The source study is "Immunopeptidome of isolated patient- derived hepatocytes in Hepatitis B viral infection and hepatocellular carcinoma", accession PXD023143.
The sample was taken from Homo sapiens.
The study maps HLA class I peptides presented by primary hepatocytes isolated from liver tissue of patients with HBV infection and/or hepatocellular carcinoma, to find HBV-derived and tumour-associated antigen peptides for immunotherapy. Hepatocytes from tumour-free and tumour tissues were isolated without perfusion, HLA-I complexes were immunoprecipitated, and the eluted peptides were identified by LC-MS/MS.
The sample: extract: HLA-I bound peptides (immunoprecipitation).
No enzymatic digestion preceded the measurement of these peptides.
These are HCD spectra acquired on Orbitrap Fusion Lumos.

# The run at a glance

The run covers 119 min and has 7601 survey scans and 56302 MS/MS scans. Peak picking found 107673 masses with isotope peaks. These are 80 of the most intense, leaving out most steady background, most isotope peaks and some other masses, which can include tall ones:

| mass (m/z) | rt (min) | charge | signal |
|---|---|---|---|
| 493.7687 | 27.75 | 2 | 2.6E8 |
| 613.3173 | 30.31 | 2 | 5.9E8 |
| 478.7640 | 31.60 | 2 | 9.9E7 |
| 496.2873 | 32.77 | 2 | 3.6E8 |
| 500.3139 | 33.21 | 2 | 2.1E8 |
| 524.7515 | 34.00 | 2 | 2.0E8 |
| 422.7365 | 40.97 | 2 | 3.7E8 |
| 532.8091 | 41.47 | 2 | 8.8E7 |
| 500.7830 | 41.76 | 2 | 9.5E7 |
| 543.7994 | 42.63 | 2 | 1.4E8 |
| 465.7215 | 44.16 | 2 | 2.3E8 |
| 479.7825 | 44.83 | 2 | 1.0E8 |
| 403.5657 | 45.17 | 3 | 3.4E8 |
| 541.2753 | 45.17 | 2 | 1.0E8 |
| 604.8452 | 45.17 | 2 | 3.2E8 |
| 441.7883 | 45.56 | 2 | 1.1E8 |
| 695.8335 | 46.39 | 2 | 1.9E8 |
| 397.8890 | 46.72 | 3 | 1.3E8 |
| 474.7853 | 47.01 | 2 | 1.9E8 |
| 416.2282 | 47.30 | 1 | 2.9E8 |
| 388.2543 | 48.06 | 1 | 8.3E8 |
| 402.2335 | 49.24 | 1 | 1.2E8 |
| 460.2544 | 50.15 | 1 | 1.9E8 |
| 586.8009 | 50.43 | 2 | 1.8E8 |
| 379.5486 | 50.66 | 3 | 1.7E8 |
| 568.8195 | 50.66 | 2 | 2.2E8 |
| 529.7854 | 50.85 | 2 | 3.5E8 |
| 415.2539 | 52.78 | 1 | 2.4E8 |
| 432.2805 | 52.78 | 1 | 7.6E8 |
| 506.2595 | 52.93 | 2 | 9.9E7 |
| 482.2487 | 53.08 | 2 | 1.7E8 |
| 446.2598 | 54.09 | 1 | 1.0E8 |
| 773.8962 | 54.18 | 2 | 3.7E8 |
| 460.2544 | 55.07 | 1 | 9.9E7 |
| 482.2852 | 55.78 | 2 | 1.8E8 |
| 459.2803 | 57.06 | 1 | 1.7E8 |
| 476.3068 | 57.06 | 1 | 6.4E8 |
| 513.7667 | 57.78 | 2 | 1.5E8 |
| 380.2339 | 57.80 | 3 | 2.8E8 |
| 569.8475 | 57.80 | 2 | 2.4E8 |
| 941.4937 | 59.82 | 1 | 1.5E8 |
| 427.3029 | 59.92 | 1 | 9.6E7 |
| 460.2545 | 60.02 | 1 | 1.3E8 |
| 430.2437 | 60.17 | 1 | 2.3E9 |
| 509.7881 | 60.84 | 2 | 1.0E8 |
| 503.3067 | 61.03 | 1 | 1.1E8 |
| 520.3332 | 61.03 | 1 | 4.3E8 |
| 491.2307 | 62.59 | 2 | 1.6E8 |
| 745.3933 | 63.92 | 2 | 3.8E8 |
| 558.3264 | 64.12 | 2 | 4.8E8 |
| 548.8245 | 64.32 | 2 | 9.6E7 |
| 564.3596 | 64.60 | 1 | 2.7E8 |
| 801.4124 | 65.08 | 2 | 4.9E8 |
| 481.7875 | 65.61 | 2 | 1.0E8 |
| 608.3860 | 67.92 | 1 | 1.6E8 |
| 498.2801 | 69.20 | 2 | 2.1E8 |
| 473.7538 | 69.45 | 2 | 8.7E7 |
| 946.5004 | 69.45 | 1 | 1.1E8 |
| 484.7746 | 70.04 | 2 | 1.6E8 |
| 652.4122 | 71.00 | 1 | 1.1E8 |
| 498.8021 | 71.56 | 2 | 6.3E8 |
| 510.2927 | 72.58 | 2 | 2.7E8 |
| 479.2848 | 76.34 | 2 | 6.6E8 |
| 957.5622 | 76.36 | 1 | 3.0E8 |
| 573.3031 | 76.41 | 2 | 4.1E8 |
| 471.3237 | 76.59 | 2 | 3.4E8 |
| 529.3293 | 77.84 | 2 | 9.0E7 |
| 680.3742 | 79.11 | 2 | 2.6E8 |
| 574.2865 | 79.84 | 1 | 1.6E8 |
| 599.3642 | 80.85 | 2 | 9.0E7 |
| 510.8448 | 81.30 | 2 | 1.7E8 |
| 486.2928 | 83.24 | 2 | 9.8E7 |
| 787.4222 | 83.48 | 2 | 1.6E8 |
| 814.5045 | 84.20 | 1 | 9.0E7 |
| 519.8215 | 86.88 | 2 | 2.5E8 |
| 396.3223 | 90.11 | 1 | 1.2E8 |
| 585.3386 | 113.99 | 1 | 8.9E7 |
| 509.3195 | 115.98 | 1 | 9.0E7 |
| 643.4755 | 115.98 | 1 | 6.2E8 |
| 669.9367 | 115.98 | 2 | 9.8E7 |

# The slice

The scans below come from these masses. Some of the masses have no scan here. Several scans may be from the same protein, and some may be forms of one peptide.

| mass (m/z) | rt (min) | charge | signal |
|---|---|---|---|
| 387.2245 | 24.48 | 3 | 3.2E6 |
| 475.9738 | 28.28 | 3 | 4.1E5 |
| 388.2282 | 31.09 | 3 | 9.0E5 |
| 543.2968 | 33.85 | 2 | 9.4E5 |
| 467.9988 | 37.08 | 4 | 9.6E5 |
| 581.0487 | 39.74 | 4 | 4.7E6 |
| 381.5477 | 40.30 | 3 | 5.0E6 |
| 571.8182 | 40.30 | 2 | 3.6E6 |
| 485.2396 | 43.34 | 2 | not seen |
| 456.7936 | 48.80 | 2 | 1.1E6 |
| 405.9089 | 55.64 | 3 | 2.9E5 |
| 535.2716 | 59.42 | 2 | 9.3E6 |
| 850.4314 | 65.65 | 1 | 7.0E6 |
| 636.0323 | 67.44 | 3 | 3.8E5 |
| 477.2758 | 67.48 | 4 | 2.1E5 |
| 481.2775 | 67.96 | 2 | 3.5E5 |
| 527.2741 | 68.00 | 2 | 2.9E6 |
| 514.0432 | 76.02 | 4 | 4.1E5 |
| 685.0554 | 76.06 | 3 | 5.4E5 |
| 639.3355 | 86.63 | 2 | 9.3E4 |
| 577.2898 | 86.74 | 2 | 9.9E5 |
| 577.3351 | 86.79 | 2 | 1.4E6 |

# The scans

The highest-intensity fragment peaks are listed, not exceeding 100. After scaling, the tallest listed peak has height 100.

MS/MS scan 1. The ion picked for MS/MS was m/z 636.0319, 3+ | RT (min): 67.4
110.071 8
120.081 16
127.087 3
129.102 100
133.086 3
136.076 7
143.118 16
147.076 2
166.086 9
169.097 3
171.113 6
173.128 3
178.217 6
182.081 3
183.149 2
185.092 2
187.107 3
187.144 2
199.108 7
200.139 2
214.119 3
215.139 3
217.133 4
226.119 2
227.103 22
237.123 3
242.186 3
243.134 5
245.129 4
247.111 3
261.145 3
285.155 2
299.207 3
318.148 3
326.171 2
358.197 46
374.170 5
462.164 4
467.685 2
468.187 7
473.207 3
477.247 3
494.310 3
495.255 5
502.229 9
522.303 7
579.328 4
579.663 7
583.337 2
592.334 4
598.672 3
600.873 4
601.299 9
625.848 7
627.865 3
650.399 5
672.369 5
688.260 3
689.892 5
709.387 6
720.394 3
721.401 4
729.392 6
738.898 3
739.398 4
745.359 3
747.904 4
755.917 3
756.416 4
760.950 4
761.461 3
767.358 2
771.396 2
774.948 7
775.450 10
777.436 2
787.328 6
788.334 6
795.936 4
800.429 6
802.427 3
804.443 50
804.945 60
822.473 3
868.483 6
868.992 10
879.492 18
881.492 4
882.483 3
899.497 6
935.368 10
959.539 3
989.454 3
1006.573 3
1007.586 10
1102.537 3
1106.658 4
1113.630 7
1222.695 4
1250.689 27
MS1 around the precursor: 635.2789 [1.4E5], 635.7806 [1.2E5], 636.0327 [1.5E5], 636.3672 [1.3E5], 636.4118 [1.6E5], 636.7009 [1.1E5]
Sequence: GLKPFEQVKGITLHPEL, probability 0.99
Protein: Long-chain-fatty-acid--CoA ligase 1 (ACSL1, P33121)
Peak assignments: 110.071 is imm. H, 120.081 is imm. F, 143.118 is a2, 171.113 is b2, 243.134 is y2-H2O, 261.145 is y2, 299.207 is b3, 358.197 is y3, 374.170 is internal-PFE, 477.247 is y4-H2O, 495.255 is y4, 502.229 is internal-PFEQ, 579.328 is y15^3+, 579.663 is y15^3+ 13C, 601.299 is internal-PFEQV, 672.369 is b6, 709.387 is y6, 729.392 is internal-PFEQVK, 755.917 is y13^2+, 756.416 is y13^2+ 13C, 774.948 is b14^2+, 775.450 is b14^2+ 13C, 795.936 is y14-NH3^2+, 800.429 is b7, 804.443 is y14^2+, 804.945 is y14^2+ 13C, 822.473 is y7, 868.483 is y15^2+, 868.992 is y15^2+ 13C, 879.492 is y8, 881.492 is b8-H2O, 899.497 is b8, 1007.586 is y9, 1106.658 is y10

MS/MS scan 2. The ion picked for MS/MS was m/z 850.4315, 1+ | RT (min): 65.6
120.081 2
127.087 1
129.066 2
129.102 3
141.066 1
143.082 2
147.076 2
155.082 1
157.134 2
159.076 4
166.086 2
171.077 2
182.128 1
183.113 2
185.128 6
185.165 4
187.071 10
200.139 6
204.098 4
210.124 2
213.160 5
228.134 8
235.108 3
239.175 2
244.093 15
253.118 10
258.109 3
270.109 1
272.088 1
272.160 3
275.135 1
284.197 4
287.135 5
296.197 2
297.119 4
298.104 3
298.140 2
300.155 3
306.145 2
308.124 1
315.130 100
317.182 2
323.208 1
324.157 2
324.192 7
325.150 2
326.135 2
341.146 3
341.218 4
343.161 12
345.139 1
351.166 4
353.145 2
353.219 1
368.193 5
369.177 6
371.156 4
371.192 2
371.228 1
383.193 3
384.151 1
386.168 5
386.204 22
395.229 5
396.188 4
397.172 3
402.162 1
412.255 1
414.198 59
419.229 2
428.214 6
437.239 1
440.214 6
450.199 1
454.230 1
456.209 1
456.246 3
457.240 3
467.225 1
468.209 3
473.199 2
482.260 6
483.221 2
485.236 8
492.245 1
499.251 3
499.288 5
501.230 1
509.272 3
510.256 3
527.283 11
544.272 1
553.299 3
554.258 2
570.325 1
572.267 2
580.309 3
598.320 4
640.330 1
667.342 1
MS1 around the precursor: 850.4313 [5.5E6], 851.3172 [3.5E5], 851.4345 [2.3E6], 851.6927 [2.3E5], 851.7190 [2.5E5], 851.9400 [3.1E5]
Sequence: ADQVIASF, probability 0.65; QDAVIASF, probability 0.20; GEQVLASF, probability 0.05
Different peptides fit this precursor.
Peak assignments, taking the likeliest candidate: 120.081 is imm. F, 157.134 is internal-IA-CO, 159.076 is a2, 166.086 is y1, 185.128 is internal-IA, 185.165 is internal-VI-CO, 187.071 is b2, 200.139 is internal-QV-CO, 213.160 is internal-VI, 228.134 is internal-QV, 235.108 is y2-H2O, 244.093 is internal-DQ, 253.118 is y2, 272.160 is internal-IAS, 284.197 is internal-VIA, 287.135 is a3, 306.145 is y3-H2O, 315.130 is b3, 324.157 is y3, 341.218 is internal-QVI, 343.161 is internal-DQV, 371.228 is internal-VIAS, 386.204 is a4, 396.188 is b4-H2O, 397.172 is b4-NH3, 412.255 is internal-QVIA, 414.198 is b4, 419.229 is y4-H2O, 437.239 is y4, 456.246 is internal-DQVI, 499.288 is a5, 509.272 is b5-H2O, 510.256 is b5-NH3, 527.283 is b5, 570.325 is a6, 580.309 is b6-H2O, 598.320 is b6, 667.342 is b7-H2O

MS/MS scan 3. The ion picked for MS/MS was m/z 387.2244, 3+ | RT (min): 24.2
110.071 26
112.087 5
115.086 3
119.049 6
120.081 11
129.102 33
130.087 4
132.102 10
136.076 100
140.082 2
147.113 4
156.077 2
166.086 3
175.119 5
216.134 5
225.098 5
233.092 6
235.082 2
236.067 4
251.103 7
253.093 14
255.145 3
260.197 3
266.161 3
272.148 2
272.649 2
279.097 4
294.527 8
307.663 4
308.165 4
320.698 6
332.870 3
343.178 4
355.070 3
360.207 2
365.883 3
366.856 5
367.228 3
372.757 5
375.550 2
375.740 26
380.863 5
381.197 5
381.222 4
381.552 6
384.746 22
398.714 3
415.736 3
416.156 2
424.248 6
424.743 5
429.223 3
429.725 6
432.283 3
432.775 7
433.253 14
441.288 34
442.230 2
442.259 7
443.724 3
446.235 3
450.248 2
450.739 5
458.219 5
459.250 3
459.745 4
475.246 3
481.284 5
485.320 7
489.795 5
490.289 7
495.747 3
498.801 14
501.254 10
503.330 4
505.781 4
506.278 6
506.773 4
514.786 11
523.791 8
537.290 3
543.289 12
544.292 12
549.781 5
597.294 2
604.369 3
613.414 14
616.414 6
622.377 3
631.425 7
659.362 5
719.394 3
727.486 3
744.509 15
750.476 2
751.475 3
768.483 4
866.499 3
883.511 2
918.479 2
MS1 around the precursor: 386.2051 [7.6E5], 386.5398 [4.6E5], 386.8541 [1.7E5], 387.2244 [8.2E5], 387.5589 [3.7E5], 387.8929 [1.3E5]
Sequence: YDHKRISKL, probability 0.99
Protein: Cysteine desulfurase (NFS1, Q9Y697)
Peak assignments: 110.071 is imm. H, 112.087 is imm. R-NH3, 132.102 is y1, 136.076 is imm. Y, 216.134 is internal-SK, 225.098 is internal-DH-CO, 251.103 is a2, 253.093 is internal-DH, 260.197 is y2, 266.161 is internal-HK, 279.097 is b2, 294.527 is y7^3+, 332.870 is y8^3+, 372.757 is y6^2+, 381.222 is precursor-H2O^3+, 381.552 is precursor-NH3^3+, 416.156 is b3, 432.283 is y7-H2O^2+, 432.775 is y7-NH3^2+, 441.288 is y7^2+, 450.739 is b7^2+, 485.320 is internal-KRIS, 489.795 is y8-H2O^2+, 490.289 is y8-NH3^2+, 498.801 is y8^2+, 505.781 is b8-H2O^2+, 514.786 is b8^2+, 537.290 is internal-DHKR, 616.414 is y5, 727.486 is y6-NH3, 744.509 is y6

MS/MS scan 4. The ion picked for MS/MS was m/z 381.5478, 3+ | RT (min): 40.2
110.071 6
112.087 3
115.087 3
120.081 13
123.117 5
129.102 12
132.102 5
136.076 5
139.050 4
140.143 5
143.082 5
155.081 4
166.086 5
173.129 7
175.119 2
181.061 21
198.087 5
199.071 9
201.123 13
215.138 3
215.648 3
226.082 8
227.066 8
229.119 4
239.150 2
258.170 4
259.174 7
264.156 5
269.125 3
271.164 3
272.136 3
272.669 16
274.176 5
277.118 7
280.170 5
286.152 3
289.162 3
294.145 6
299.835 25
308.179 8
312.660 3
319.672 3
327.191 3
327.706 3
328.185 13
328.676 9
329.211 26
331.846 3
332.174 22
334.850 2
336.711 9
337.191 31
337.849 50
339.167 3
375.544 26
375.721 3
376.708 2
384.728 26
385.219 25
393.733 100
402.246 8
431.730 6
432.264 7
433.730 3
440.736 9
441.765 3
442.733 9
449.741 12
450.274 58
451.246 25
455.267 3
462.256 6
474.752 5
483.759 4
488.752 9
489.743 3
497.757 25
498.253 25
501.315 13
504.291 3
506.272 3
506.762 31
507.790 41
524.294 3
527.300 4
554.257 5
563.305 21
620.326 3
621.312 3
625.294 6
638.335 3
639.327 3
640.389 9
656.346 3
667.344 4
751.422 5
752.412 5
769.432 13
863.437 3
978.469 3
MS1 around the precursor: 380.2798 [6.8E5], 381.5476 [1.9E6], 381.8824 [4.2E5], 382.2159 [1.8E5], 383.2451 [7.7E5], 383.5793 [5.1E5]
Sequence: QDLERVRNL, probability 0.99
Protein: Protein Jade-1 (JADE1, Q6IE81) (or a close relative)
Peak assignments: 112.087 is imm. R-NH3, 132.102 is y1, 226.082 is b2-H2O, 227.066 is b2-NH3, 229.119 is y2-NH3, 286.152 is internal-ER, 312.660 is b5-H2O^2+, 329.211 is y5^2+, 339.167 is b3-H2O, 375.544 is precursor-H2O^3+, 384.728 is y6-H2O^2+, 385.219 is y3-NH3, 393.733 is y6^2+, 402.246 is y3, 440.736 is b7-NH3^2+, 441.765 is y7-NH3^2+, 450.274 is y7^2+, 497.757 is b8-NH3^2+, 501.315 is y4, 506.272 is b8^2+, 507.790 is y8^2+, 625.294 is b5-NH3, 640.389 is y5-NH3, 769.432 is y6-NH3

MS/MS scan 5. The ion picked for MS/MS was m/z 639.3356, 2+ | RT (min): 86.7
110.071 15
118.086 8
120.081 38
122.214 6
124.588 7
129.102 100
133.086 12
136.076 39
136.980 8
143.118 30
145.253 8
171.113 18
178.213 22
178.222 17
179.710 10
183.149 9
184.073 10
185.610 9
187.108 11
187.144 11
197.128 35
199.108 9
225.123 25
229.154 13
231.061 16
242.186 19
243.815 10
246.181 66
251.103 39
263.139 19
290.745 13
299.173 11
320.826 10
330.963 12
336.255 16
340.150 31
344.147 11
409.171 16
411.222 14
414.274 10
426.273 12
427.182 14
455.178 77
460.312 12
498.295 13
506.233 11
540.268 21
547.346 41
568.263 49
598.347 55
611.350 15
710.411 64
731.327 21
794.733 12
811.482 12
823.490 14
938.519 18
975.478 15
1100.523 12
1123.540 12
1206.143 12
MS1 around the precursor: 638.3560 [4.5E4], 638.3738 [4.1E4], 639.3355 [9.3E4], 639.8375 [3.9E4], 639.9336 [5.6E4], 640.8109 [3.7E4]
Sequence: [Gln->pyro-Glu]-QIDDLYSTIKV, probability 0.99
Protein: Long-chain-fatty-acid--CoA ligase 1 (ACSL1, P33121)
Peak assignments: 118.086 is y1, 136.076 is imm. Y, 197.128 is a2, 225.123 is b2, 229.154 is y2-NH3, 246.181 is y2, 340.150 is b3, 344.147 is internal-IDD, 427.182 is a4, 455.178 is b4, 460.312 is y4, 540.268 is a5, 547.346 is y5, 568.263 is b5, 710.411 is y6, 731.327 is b6, 823.490 is y7, 938.519 is y8

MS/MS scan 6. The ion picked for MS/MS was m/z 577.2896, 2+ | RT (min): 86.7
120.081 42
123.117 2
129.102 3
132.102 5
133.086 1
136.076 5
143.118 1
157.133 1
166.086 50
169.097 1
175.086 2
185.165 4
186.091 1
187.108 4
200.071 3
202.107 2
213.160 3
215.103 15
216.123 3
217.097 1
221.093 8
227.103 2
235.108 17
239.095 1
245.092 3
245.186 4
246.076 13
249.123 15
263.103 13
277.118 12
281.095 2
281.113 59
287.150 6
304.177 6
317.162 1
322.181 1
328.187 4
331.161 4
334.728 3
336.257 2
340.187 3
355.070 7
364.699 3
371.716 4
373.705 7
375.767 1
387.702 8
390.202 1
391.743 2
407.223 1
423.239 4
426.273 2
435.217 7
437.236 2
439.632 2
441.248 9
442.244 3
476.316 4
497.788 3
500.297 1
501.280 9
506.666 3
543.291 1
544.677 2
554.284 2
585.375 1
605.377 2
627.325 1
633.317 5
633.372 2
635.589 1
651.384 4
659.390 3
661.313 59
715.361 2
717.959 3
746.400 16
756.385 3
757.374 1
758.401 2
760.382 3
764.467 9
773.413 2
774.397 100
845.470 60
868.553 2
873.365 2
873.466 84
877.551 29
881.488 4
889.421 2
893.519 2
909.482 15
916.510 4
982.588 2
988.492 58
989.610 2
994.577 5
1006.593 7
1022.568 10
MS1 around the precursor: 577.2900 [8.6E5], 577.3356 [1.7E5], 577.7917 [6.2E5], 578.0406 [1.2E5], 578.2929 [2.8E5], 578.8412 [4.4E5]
Sequence: FRMPELVDF, probability 0.99
Protein: Long-chain-fatty-acid--CoA ligase 1 (ACSL1, P33121)
Peak assignments: 120.081 is imm. F, 166.086 is y1, 185.165 is internal-LV-CO, 187.108 is internal-VD-CO, 213.160 is internal-LV, 215.103 is internal-VD, 227.103 is internal-PE, 263.103 is y2-H2O, 281.113 is y2, 287.150 is b2-NH3, 304.177 is b2, 328.187 is internal-LVD, 331.161 is b5^2+, 340.187 is internal-PEL, 387.702 is b6^2+, 407.223 is a3, 435.217 is b3, 437.236 is b7^2+, 554.284 is internal-PELVD, 633.317 is a5, 661.313 is b5, 746.400 is a6, 756.385 is b6-H2O, 757.374 is b6-NH3, 774.397 is b6, 845.470 is a7, 873.466 is b7, 988.492 is b8
Probable second peptide in the scan: FELLRSYLL [z=2] - 132.102 is y1, 245.186 is y2, 277.118 is b2, 390.202 is b3, 651.384 is y5, 659.390 is b5, 764.467 is y6, 877.551 is y7, 909.482 is b7, 1006.593 is y8, 1022.568 is b8

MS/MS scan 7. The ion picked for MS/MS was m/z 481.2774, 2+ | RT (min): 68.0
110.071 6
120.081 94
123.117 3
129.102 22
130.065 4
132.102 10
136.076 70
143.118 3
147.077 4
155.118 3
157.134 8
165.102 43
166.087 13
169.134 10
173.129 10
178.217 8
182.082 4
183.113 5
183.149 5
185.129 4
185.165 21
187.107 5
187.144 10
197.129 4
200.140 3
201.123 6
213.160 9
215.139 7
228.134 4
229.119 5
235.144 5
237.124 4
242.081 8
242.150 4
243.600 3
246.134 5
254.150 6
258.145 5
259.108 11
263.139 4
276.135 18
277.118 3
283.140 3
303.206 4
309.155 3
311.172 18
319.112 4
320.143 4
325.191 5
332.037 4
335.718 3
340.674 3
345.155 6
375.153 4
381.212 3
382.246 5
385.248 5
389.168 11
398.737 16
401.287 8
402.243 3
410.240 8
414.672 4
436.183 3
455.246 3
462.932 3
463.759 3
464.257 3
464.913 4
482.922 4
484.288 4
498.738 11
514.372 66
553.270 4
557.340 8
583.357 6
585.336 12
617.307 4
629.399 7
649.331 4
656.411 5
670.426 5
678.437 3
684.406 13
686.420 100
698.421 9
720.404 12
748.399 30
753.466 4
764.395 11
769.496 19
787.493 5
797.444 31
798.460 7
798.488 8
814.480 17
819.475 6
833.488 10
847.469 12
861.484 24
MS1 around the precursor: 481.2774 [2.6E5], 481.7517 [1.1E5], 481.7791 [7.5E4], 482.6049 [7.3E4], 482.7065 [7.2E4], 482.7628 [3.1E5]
Sequence: FQGDIRLL, probability 0.99
Protein: Long-chain-fatty-acid--CoA ligase 1 (ACSL1, P33121) (or a close relative)
Peak assignments: 120.081 is imm. F, 132.102 is y1, 259.108 is b2-NH3, 276.135 is b2, 398.737 is y7-H2O^2+, 401.287 is y3, 514.372 is y4, 629.399 is y5, 686.420 is y6, 814.480 is y7

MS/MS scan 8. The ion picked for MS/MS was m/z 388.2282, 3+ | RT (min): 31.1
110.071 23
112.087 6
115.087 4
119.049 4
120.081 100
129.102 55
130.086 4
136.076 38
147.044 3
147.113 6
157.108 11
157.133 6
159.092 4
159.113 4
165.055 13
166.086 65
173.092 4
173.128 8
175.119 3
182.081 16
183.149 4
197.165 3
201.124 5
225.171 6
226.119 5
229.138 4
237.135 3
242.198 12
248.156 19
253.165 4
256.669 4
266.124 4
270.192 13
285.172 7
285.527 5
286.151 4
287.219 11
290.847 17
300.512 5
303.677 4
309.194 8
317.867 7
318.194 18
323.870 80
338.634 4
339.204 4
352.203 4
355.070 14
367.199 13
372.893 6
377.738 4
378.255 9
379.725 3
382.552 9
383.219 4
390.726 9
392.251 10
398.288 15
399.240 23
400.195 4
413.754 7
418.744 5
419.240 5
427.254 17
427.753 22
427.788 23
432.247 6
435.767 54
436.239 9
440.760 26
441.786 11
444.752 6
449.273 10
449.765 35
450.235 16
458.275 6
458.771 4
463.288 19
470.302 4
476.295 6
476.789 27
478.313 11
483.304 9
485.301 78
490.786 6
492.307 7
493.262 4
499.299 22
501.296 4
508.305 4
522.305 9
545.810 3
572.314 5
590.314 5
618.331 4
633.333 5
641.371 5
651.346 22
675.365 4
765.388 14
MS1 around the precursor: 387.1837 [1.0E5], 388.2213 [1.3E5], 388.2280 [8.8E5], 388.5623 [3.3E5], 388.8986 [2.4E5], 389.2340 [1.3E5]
Sequence: RLKNERTVF, probability 0.99
Protein: RNA-binding protein 34 (RBM34, P42696)
Peak assignments: 112.087 is imm. R-NH3, 120.081 is imm. F, 166.086 is y1, 242.198 is a2, 248.156 is b4-NH3^2+, 253.165 is b2-NH3, 256.669 is b4^2+, 270.192 is b2, 382.552 is precursor-NH3^3+, 390.726 is b6-NH3^2+, 398.288 is b3, 399.240 is b6^2+, 400.195 is internal-NER, 440.760 is b7-H2O^2+, 449.765 is b7^2+, 490.786 is b8-NH3^2+, 499.299 is b8^2+, 522.305 is y4, 633.333 is y5-H2O, 641.371 is b5, 651.346 is y5, 765.388 is y6

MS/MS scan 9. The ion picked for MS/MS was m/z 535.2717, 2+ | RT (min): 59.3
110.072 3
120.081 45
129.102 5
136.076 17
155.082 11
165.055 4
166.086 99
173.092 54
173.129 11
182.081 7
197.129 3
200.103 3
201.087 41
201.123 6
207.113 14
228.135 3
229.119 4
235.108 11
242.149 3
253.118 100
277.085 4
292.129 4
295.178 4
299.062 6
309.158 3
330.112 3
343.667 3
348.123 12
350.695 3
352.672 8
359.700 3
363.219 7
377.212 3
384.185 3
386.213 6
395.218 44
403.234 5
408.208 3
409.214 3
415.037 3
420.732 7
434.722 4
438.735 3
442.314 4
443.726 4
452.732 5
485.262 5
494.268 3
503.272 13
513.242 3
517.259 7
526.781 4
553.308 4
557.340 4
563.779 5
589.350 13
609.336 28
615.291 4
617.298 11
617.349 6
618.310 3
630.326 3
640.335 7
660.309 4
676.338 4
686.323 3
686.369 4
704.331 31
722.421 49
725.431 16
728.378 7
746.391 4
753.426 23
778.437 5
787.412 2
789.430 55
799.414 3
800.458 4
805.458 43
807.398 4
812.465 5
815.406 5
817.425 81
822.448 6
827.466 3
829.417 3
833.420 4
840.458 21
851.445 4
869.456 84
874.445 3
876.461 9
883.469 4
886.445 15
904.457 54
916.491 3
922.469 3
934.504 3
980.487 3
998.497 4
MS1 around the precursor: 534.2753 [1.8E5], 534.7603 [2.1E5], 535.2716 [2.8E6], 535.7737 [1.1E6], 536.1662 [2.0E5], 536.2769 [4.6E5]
Sequence: AEM[Oxidation]LRSISF, probability 0.99
Protein: Cleavage stimulation factor subunit 1 (CSTF1, Q05048)
Peak assignments: 120.081 is imm. F, 166.086 is y1, 173.092 is a2, 173.129 is internal-SI-CO, 201.087 is b2, 201.123 is internal-SI, 235.108 is y2-H2O, 253.118 is y2, 277.085 is internal-EM[Oxidation], 309.158 is b5^2+, 330.112 is b3-H2O, 343.667 is b6-H2O^2+, 348.123 is b3, 352.672 is b6^2+, 409.214 is b7^2+, 443.726 is b8-H2O^2+, 452.732 is b8^2+, 503.272 is precursor-CH4SO^2+, 553.308 is b5-CH4SO, 609.336 is y5, 686.323 is b6-H2O, 722.421 is y6, 753.426 is b7-CH4SO, 789.430 is a7, 799.414 is b7-H2O, 805.458 is y7-CH4SO, 817.425 is b7, 840.458 is b8-CH4SO, 851.445 is y7-H2O, 869.456 is y7, 876.461 is a8, 886.445 is b8-H2O, 904.457 is b8, 934.504 is y8-CH4SO, 980.487 is y8-H2O, 998.497 is y8

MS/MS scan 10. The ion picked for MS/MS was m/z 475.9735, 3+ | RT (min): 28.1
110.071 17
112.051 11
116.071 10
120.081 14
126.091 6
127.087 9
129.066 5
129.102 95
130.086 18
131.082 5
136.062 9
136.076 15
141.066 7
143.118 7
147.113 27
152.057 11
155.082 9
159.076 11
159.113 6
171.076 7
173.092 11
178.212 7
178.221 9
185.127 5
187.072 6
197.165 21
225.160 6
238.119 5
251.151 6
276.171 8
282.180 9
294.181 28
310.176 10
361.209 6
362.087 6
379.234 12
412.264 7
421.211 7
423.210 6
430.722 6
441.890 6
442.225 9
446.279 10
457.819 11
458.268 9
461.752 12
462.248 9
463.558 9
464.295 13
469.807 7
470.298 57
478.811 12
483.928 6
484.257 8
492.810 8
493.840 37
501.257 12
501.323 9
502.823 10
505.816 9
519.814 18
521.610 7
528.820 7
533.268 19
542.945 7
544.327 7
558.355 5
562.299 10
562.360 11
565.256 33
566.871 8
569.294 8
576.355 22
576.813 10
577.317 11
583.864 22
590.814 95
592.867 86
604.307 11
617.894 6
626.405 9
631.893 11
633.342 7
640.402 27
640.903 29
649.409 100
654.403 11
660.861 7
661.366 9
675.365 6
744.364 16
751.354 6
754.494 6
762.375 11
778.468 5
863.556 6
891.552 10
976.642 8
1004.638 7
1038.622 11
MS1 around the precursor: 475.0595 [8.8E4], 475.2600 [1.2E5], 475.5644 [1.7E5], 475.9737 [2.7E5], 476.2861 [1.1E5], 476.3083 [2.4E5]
Sequence: KIIDRKKHIFK, probability 0.99
Protein: Long-chain-fatty-acid--CoA ligase 1 (ACSL1, P33121) (or a close relative)
Peak assignments: 110.071 is imm. H, 120.081 is imm. F, 129.102 is y1-H2O, 130.086 is y1-NH3, 147.113 is y1, 225.160 is b2-NH3, 276.171 is y2-H2O, 294.181 is y2, 470.298 is b4, 478.811 is y7^2+, 501.323 is b8-H2O^2+, 544.327 is y4, 558.355 is b9-NH3^2+, 566.871 is b9^2+, 583.864 is y9-H2O^2+, 592.867 is y9^2+, 626.405 is b5, 631.893 is b10-NH3^2+, 640.402 is b10^2+, 640.903 is y10-NH3^2+, 649.409 is y10^2+, 754.494 is b6

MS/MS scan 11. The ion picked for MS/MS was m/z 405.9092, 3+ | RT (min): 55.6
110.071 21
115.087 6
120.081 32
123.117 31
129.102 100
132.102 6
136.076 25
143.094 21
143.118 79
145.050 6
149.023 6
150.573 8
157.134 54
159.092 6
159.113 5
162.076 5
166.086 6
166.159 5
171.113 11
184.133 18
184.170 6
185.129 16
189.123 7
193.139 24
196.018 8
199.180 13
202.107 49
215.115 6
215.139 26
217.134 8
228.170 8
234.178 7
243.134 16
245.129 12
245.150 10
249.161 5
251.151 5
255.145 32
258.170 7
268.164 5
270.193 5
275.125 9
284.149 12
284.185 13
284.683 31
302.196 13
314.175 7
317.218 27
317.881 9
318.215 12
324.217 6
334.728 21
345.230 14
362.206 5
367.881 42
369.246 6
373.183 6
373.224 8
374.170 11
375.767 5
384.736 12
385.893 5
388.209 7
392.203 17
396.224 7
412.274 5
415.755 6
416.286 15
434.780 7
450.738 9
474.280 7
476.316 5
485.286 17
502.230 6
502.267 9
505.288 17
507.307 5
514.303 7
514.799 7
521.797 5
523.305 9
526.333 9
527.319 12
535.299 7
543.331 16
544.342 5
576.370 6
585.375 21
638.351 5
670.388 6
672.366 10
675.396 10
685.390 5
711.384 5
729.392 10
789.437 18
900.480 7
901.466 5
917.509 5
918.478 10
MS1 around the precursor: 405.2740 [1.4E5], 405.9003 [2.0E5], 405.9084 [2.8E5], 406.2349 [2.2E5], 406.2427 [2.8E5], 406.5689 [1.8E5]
Against scan 1, the neutral mass is about 690.37 Da lighter. Shared peaks include scan 1's b2 and b6. Moved by the same mass, divided by the ion's charge: that scan's y7 to 132.102 (y1 here), y8 to 189.123 (y2 here), y9 to 317.218 (y3 here), y10 to 416.286 (y4 here), y15^2+ to 523.305 (y9^2+ here).
Sequence: GLKPFEQVKGI, probability 0.99
Protein: Long-chain-fatty-acid--CoA ligase 1 (ACSL1, P33121)
Peak assignments: 120.081 is imm. F, 132.102 is y1, 143.118 is a2, 159.113 is y3^2+, 171.113 is b2, 189.123 is y2, 317.218 is y3, 373.224 is internal-KPF, 374.170 is internal-PFE, 392.203 is b7-NH3^2+, 416.286 is y4, 502.230 is internal-PFEQ, 502.267 is internal-KPFE, 514.303 is b9^2+, 523.305 is y9^2+, 527.319 is y5-NH3, 543.331 is b5, 544.342 is y5, 672.366 is b6, 729.392 is internal-PFEQVK, 900.480 is y8-NH3, 917.509 is y8

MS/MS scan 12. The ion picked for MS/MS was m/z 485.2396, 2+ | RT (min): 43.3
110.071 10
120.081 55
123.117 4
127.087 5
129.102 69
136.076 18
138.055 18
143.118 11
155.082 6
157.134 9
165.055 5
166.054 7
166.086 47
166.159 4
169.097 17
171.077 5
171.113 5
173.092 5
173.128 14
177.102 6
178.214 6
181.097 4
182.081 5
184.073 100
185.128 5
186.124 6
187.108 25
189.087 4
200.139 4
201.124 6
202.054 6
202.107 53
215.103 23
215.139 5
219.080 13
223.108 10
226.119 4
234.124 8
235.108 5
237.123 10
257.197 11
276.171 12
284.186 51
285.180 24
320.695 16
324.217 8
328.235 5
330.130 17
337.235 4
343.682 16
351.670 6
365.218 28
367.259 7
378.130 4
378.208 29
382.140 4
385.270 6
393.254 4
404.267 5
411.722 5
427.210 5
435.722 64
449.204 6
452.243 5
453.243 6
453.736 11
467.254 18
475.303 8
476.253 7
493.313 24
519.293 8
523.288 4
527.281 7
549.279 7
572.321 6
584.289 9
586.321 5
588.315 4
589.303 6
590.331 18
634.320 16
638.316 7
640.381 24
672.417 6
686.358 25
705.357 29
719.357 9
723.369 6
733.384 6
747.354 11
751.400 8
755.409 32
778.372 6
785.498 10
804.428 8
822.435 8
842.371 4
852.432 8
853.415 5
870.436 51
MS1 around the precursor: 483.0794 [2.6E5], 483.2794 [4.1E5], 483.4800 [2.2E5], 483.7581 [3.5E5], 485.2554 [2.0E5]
Sequence: AM[Oxidation]IDTGKAF, probability 0.90
Protein: Arf-GAP with coiled-coil, ANK repeat and PH domain-containing protein 2 (ACAP2, Q15057)
Peak assignments: 120.081 is imm. F, 155.082 is b2-CH4SO, 166.086 is y1, 219.080 is b2, 237.123 is y2, 365.218 is y3, 453.243 is precursor-CH4SO^2+, 523.288 is y5, 638.316 is y6, 733.384 is y7-H2O, 751.400 is y7
Probable second peptide in the scan: VDDFKKAF [z=2] - 215.103 is b2, 330.130 is b3, 493.313 is y4, 640.381 is y5, 755.409 is y6, 804.428 is b7, 870.436 is y7

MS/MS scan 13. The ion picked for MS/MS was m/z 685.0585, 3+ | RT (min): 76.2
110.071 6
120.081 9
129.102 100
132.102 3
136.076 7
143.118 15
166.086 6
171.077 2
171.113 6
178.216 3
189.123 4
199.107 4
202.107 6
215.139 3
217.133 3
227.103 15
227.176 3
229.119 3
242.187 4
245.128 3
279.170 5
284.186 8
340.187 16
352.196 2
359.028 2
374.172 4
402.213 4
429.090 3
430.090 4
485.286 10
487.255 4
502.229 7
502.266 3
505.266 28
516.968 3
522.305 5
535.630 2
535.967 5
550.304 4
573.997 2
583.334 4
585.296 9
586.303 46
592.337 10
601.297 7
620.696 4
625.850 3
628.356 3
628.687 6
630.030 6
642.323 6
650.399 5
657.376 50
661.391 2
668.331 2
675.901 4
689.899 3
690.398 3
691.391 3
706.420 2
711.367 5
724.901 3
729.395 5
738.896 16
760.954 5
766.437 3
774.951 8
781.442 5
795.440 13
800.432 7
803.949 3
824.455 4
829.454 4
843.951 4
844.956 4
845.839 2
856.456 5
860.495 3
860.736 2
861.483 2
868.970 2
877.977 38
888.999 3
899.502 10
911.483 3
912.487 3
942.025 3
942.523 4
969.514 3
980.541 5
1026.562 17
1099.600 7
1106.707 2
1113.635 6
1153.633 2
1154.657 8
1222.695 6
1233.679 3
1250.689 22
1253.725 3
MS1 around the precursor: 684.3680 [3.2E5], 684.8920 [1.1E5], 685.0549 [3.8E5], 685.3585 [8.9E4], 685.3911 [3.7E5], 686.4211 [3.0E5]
Relative to scan 1, the neutral mass is about 147.08 Da heavier. Shared peaks include scan 1's b2, b7, b8 and b14^2+. Moved by the same mass: scan 1's y3 to 505.266 (y4 here), y4 to 642.323 (y5 here), y6 to 856.456 (y7 here), y8 to 1026.562 (y9 here), y9 to 1154.657 (y10 here).
Sequence: GLKPFEQVKGITLHPELF, probability 0.90
Protein: Long-chain-fatty-acid--CoA ligase 1 (ACSL1, P33121)
Peak assignments: 110.071 is imm. H, 120.081 is imm. F, 143.118 is a2, 166.086 is y1, 171.113 is b2, 279.170 is y2, 340.187 is internal-PEL, 352.196 is internal-TLH, 374.172 is internal-PFE, 487.255 is y4-H2O, 502.229 is internal-PFEQ, 502.266 is internal-KPFE, 505.266 is y4, 601.297 is internal-PFEQV, 628.356 is y16^3+, 628.687 is y16^3+ 13C, 642.323 is y5, 691.391 is y12^2+, 706.420 is b13^2+, 729.395 is internal-PFEQVK, 766.437 is b14-NH3^2+, 774.951 is b14^2+, 800.432 is b7, 829.454 is y14^2+, 856.456 is y7, 868.970 is y15-H2O^2+, 877.977 is y15^2+, 899.502 is b8, 942.025 is y16^2+, 942.523 is y16^2+ 13C, 1026.562 is y9, 1154.657 is y10, 1253.725 is y11

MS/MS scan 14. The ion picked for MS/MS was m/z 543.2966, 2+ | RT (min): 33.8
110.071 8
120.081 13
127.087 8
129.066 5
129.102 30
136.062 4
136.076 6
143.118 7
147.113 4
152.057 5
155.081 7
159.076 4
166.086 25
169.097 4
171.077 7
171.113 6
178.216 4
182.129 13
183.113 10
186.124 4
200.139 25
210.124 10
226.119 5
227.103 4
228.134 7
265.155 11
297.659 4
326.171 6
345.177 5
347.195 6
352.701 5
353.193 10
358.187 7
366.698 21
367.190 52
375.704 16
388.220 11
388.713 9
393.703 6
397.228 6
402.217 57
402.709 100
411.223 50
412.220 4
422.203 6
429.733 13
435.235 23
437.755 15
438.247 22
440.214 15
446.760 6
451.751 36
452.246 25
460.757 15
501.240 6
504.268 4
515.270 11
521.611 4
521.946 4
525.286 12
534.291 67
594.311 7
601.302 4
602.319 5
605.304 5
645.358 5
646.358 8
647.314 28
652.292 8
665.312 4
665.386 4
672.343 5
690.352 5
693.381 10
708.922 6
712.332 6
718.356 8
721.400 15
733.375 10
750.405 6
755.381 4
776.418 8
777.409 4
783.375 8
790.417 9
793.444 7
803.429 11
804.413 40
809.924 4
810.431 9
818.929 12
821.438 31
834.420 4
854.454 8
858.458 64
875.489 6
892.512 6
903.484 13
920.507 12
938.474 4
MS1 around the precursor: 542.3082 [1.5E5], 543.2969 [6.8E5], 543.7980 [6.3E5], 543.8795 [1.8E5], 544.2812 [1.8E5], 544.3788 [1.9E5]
Sequence: QVHRTQAVF, probability 0.99
Protein: Cleavage stimulation factor subunit 1 (CSTF1, Q05048)
Peak assignments: 110.071 is imm. H, 120.081 is imm. F, 143.118 is internal-AV-CO, 166.086 is y1, 171.113 is internal-AV, 200.139 is a2, 210.124 is b2-H2O, 228.134 is b2, 265.155 is y2, 366.698 is b6-H2O^2+, 367.190 is b6-NH3^2+, 375.704 is b6^2+, 402.217 is b7-H2O^2+, 402.709 is b7-NH3^2+, 411.223 is b7^2+, 429.733 is y7^2+, 451.751 is b8-H2O^2+, 452.246 is b8-NH3^2+, 460.757 is b8^2+, 504.268 is b4-NH3, 534.291 is precursor-H2O^2+, 721.400 is y6, 733.375 is b6-NH3, 750.405 is b6, 793.444 is a7, 803.429 is b7-H2O, 804.413 is b7-NH3, 821.438 is b7, 858.458 is y7, 892.512 is a8, 903.484 is b8-NH3, 920.507 is b8

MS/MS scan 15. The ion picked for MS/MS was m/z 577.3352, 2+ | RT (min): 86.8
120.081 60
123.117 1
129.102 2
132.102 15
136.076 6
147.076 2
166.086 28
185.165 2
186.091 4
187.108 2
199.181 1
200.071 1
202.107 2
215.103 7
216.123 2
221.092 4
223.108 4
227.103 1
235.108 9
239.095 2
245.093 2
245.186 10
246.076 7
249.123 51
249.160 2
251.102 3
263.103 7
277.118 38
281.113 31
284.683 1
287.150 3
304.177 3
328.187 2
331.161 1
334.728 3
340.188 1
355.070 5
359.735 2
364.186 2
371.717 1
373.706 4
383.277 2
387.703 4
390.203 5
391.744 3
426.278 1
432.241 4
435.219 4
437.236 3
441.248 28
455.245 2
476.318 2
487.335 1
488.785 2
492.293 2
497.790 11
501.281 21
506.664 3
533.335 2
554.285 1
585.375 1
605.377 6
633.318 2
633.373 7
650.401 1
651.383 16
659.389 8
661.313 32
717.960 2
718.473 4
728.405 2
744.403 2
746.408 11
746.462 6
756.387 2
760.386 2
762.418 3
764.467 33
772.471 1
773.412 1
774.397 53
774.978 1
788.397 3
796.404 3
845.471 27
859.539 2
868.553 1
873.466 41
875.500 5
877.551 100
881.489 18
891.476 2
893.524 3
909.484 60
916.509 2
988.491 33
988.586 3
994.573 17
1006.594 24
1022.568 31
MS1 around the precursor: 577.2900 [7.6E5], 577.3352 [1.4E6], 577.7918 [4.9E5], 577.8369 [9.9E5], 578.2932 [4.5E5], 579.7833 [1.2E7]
Sequence: FELLRSYLL, probability 0.99
Protein: Sorting nexin-4 (SNX4, O95219)
Peak assignments: 120.081 is imm. F, 132.102 is y1, 136.076 is imm. Y, 223.108 is internal-SY-CO, 245.186 is y2, 249.123 is a2, 251.102 is internal-SY, 277.118 is b2, 364.186 is internal-SYL, 383.277 is internal-LLR, 390.203 is b3, 455.245 is b7^2+, 633.373 is y5-H2O, 651.383 is y5, 659.389 is b5, 728.405 is b6-H2O, 746.462 is y6-H2O, 764.467 is y6, 859.539 is y7-H2O, 877.551 is y7, 881.489 is a7, 891.476 is b7-H2O, 909.484 is b7, 988.586 is y8-H2O, 994.573 is a8, 1006.594 is y8, 1022.568 is b8
Probable second peptide in the scan: FRMPELVDF [z=2] - 166.086 is y1, 281.113 is y2, 304.177 is b2, 435.219 is b3, 661.313 is b5, 774.397 is b6, 873.466 is b7, 988.491 is b8

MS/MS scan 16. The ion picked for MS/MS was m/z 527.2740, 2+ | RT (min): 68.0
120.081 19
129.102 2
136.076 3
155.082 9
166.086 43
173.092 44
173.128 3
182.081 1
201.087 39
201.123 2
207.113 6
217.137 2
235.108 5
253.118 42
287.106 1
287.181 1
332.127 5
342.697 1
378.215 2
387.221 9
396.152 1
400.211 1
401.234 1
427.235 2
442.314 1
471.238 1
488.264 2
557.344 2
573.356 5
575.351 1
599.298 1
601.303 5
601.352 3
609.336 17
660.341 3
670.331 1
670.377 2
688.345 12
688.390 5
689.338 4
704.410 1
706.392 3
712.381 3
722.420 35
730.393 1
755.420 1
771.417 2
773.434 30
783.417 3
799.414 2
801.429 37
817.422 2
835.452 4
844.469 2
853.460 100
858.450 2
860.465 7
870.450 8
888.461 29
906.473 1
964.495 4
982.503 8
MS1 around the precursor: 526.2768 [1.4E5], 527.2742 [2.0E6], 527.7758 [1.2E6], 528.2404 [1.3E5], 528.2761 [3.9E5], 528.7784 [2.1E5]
Against scan 9, the neutral mass is about 16.00 Da lighter. Shared peaks include scan 9's b2, y1, y2, y5 and y6. Moved by the same mass: scan 9's b3 to 332.127, b7 to 801.429, b8 to 888.461, y7 to 853.460, y8 to 982.503.
Sequence: AEMLRSISF, probability 0.99
Protein: Cleavage stimulation factor subunit 1 (CSTF1, Q05048)
Peak assignments: 120.081 is imm. F, 166.086 is y1, 173.092 is a2, 173.128 is internal-SI-CO, 201.087 is b2, 201.123 is internal-SI, 235.108 is y2-H2O, 253.118 is y2, 332.127 is b3, 401.234 is internal-MLR, 427.235 is y7^2+, 488.264 is internal-MLRS, 609.336 is y5, 670.331 is b6-H2O, 688.345 is b6, 704.410 is y6-H2O, 722.420 is y6, 773.434 is a7, 783.417 is b7-H2O, 801.429 is b7, 835.452 is y7-H2O, 853.460 is y7, 860.465 is a8, 870.450 is b8-H2O, 888.461 is b8, 964.495 is y8-H2O, 982.503 is y8

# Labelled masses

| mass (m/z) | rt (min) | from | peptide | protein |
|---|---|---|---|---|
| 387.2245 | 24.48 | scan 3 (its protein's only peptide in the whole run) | YDHKRISKL | NFS1 (rests on one peptide) |
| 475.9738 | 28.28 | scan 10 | KIIDRKKHIFK | ACSL1 (or a close relative) |
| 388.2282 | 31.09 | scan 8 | RLKNERTVF | RBM34 |
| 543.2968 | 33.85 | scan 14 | QVHRTQAVF | CSTF1 |
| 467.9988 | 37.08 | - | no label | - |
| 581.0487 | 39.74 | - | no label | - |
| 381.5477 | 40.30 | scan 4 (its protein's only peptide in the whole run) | QDLERVRNL | JADE1 (or a close relative) (rests on one peptide) |
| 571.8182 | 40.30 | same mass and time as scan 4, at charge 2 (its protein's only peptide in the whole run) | QDLERVRNL | JADE1 (or a close relative) (rests on one peptide) |
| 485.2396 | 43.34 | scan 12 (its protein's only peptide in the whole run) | AM[Oxidation]IDTGKAF | ACAP2 (rests on one peptide) |
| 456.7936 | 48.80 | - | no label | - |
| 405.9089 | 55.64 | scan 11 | GLKPFEQVKGI | ACSL1 |
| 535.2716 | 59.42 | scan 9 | AEM[Oxidation]LRSISF | CSTF1 |
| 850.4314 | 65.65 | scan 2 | ADQVIASF (uncertain) | - |
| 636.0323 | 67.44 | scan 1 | GLKPFEQVKGITLHPEL | ACSL1 |
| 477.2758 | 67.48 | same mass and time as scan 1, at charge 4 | GLKPFEQVKGITLHPEL | ACSL1 |
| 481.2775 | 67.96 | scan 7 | FQGDIRLL | ACSL1 (or a close relative) |
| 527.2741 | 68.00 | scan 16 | AEMLRSISF | CSTF1 |
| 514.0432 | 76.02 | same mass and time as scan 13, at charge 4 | GLKPFEQVKGITLHPELF | ACSL1 |
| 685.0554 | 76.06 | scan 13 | GLKPFEQVKGITLHPELF | ACSL1 |
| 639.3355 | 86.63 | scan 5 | [Gln->pyro-Glu]-QIDDLYSTIKV | ACSL1 |
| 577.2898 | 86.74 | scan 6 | FRMPELVDF | ACSL1 |
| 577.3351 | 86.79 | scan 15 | FELLRSYLL | SNX4 |

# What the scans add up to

- Scans 1, 5, 6, 7, 10, 11 and 13: 7 peptides of Long-chain-fatty-acid--CoA ligase 1 (ACSL1, P33121). These scans cover residues 10-18, 344-351, 551-561, 646-663 and 688-698 of its 698 residues. 2 of the peptides could also come from a close relative.
- Scans 9, 14 and 16: 2 peptides of Cleavage stimulation factor subunit 1 (CSTF1, Q05048). These scans cover residues 217-225 and 353-361 of its 431 residues.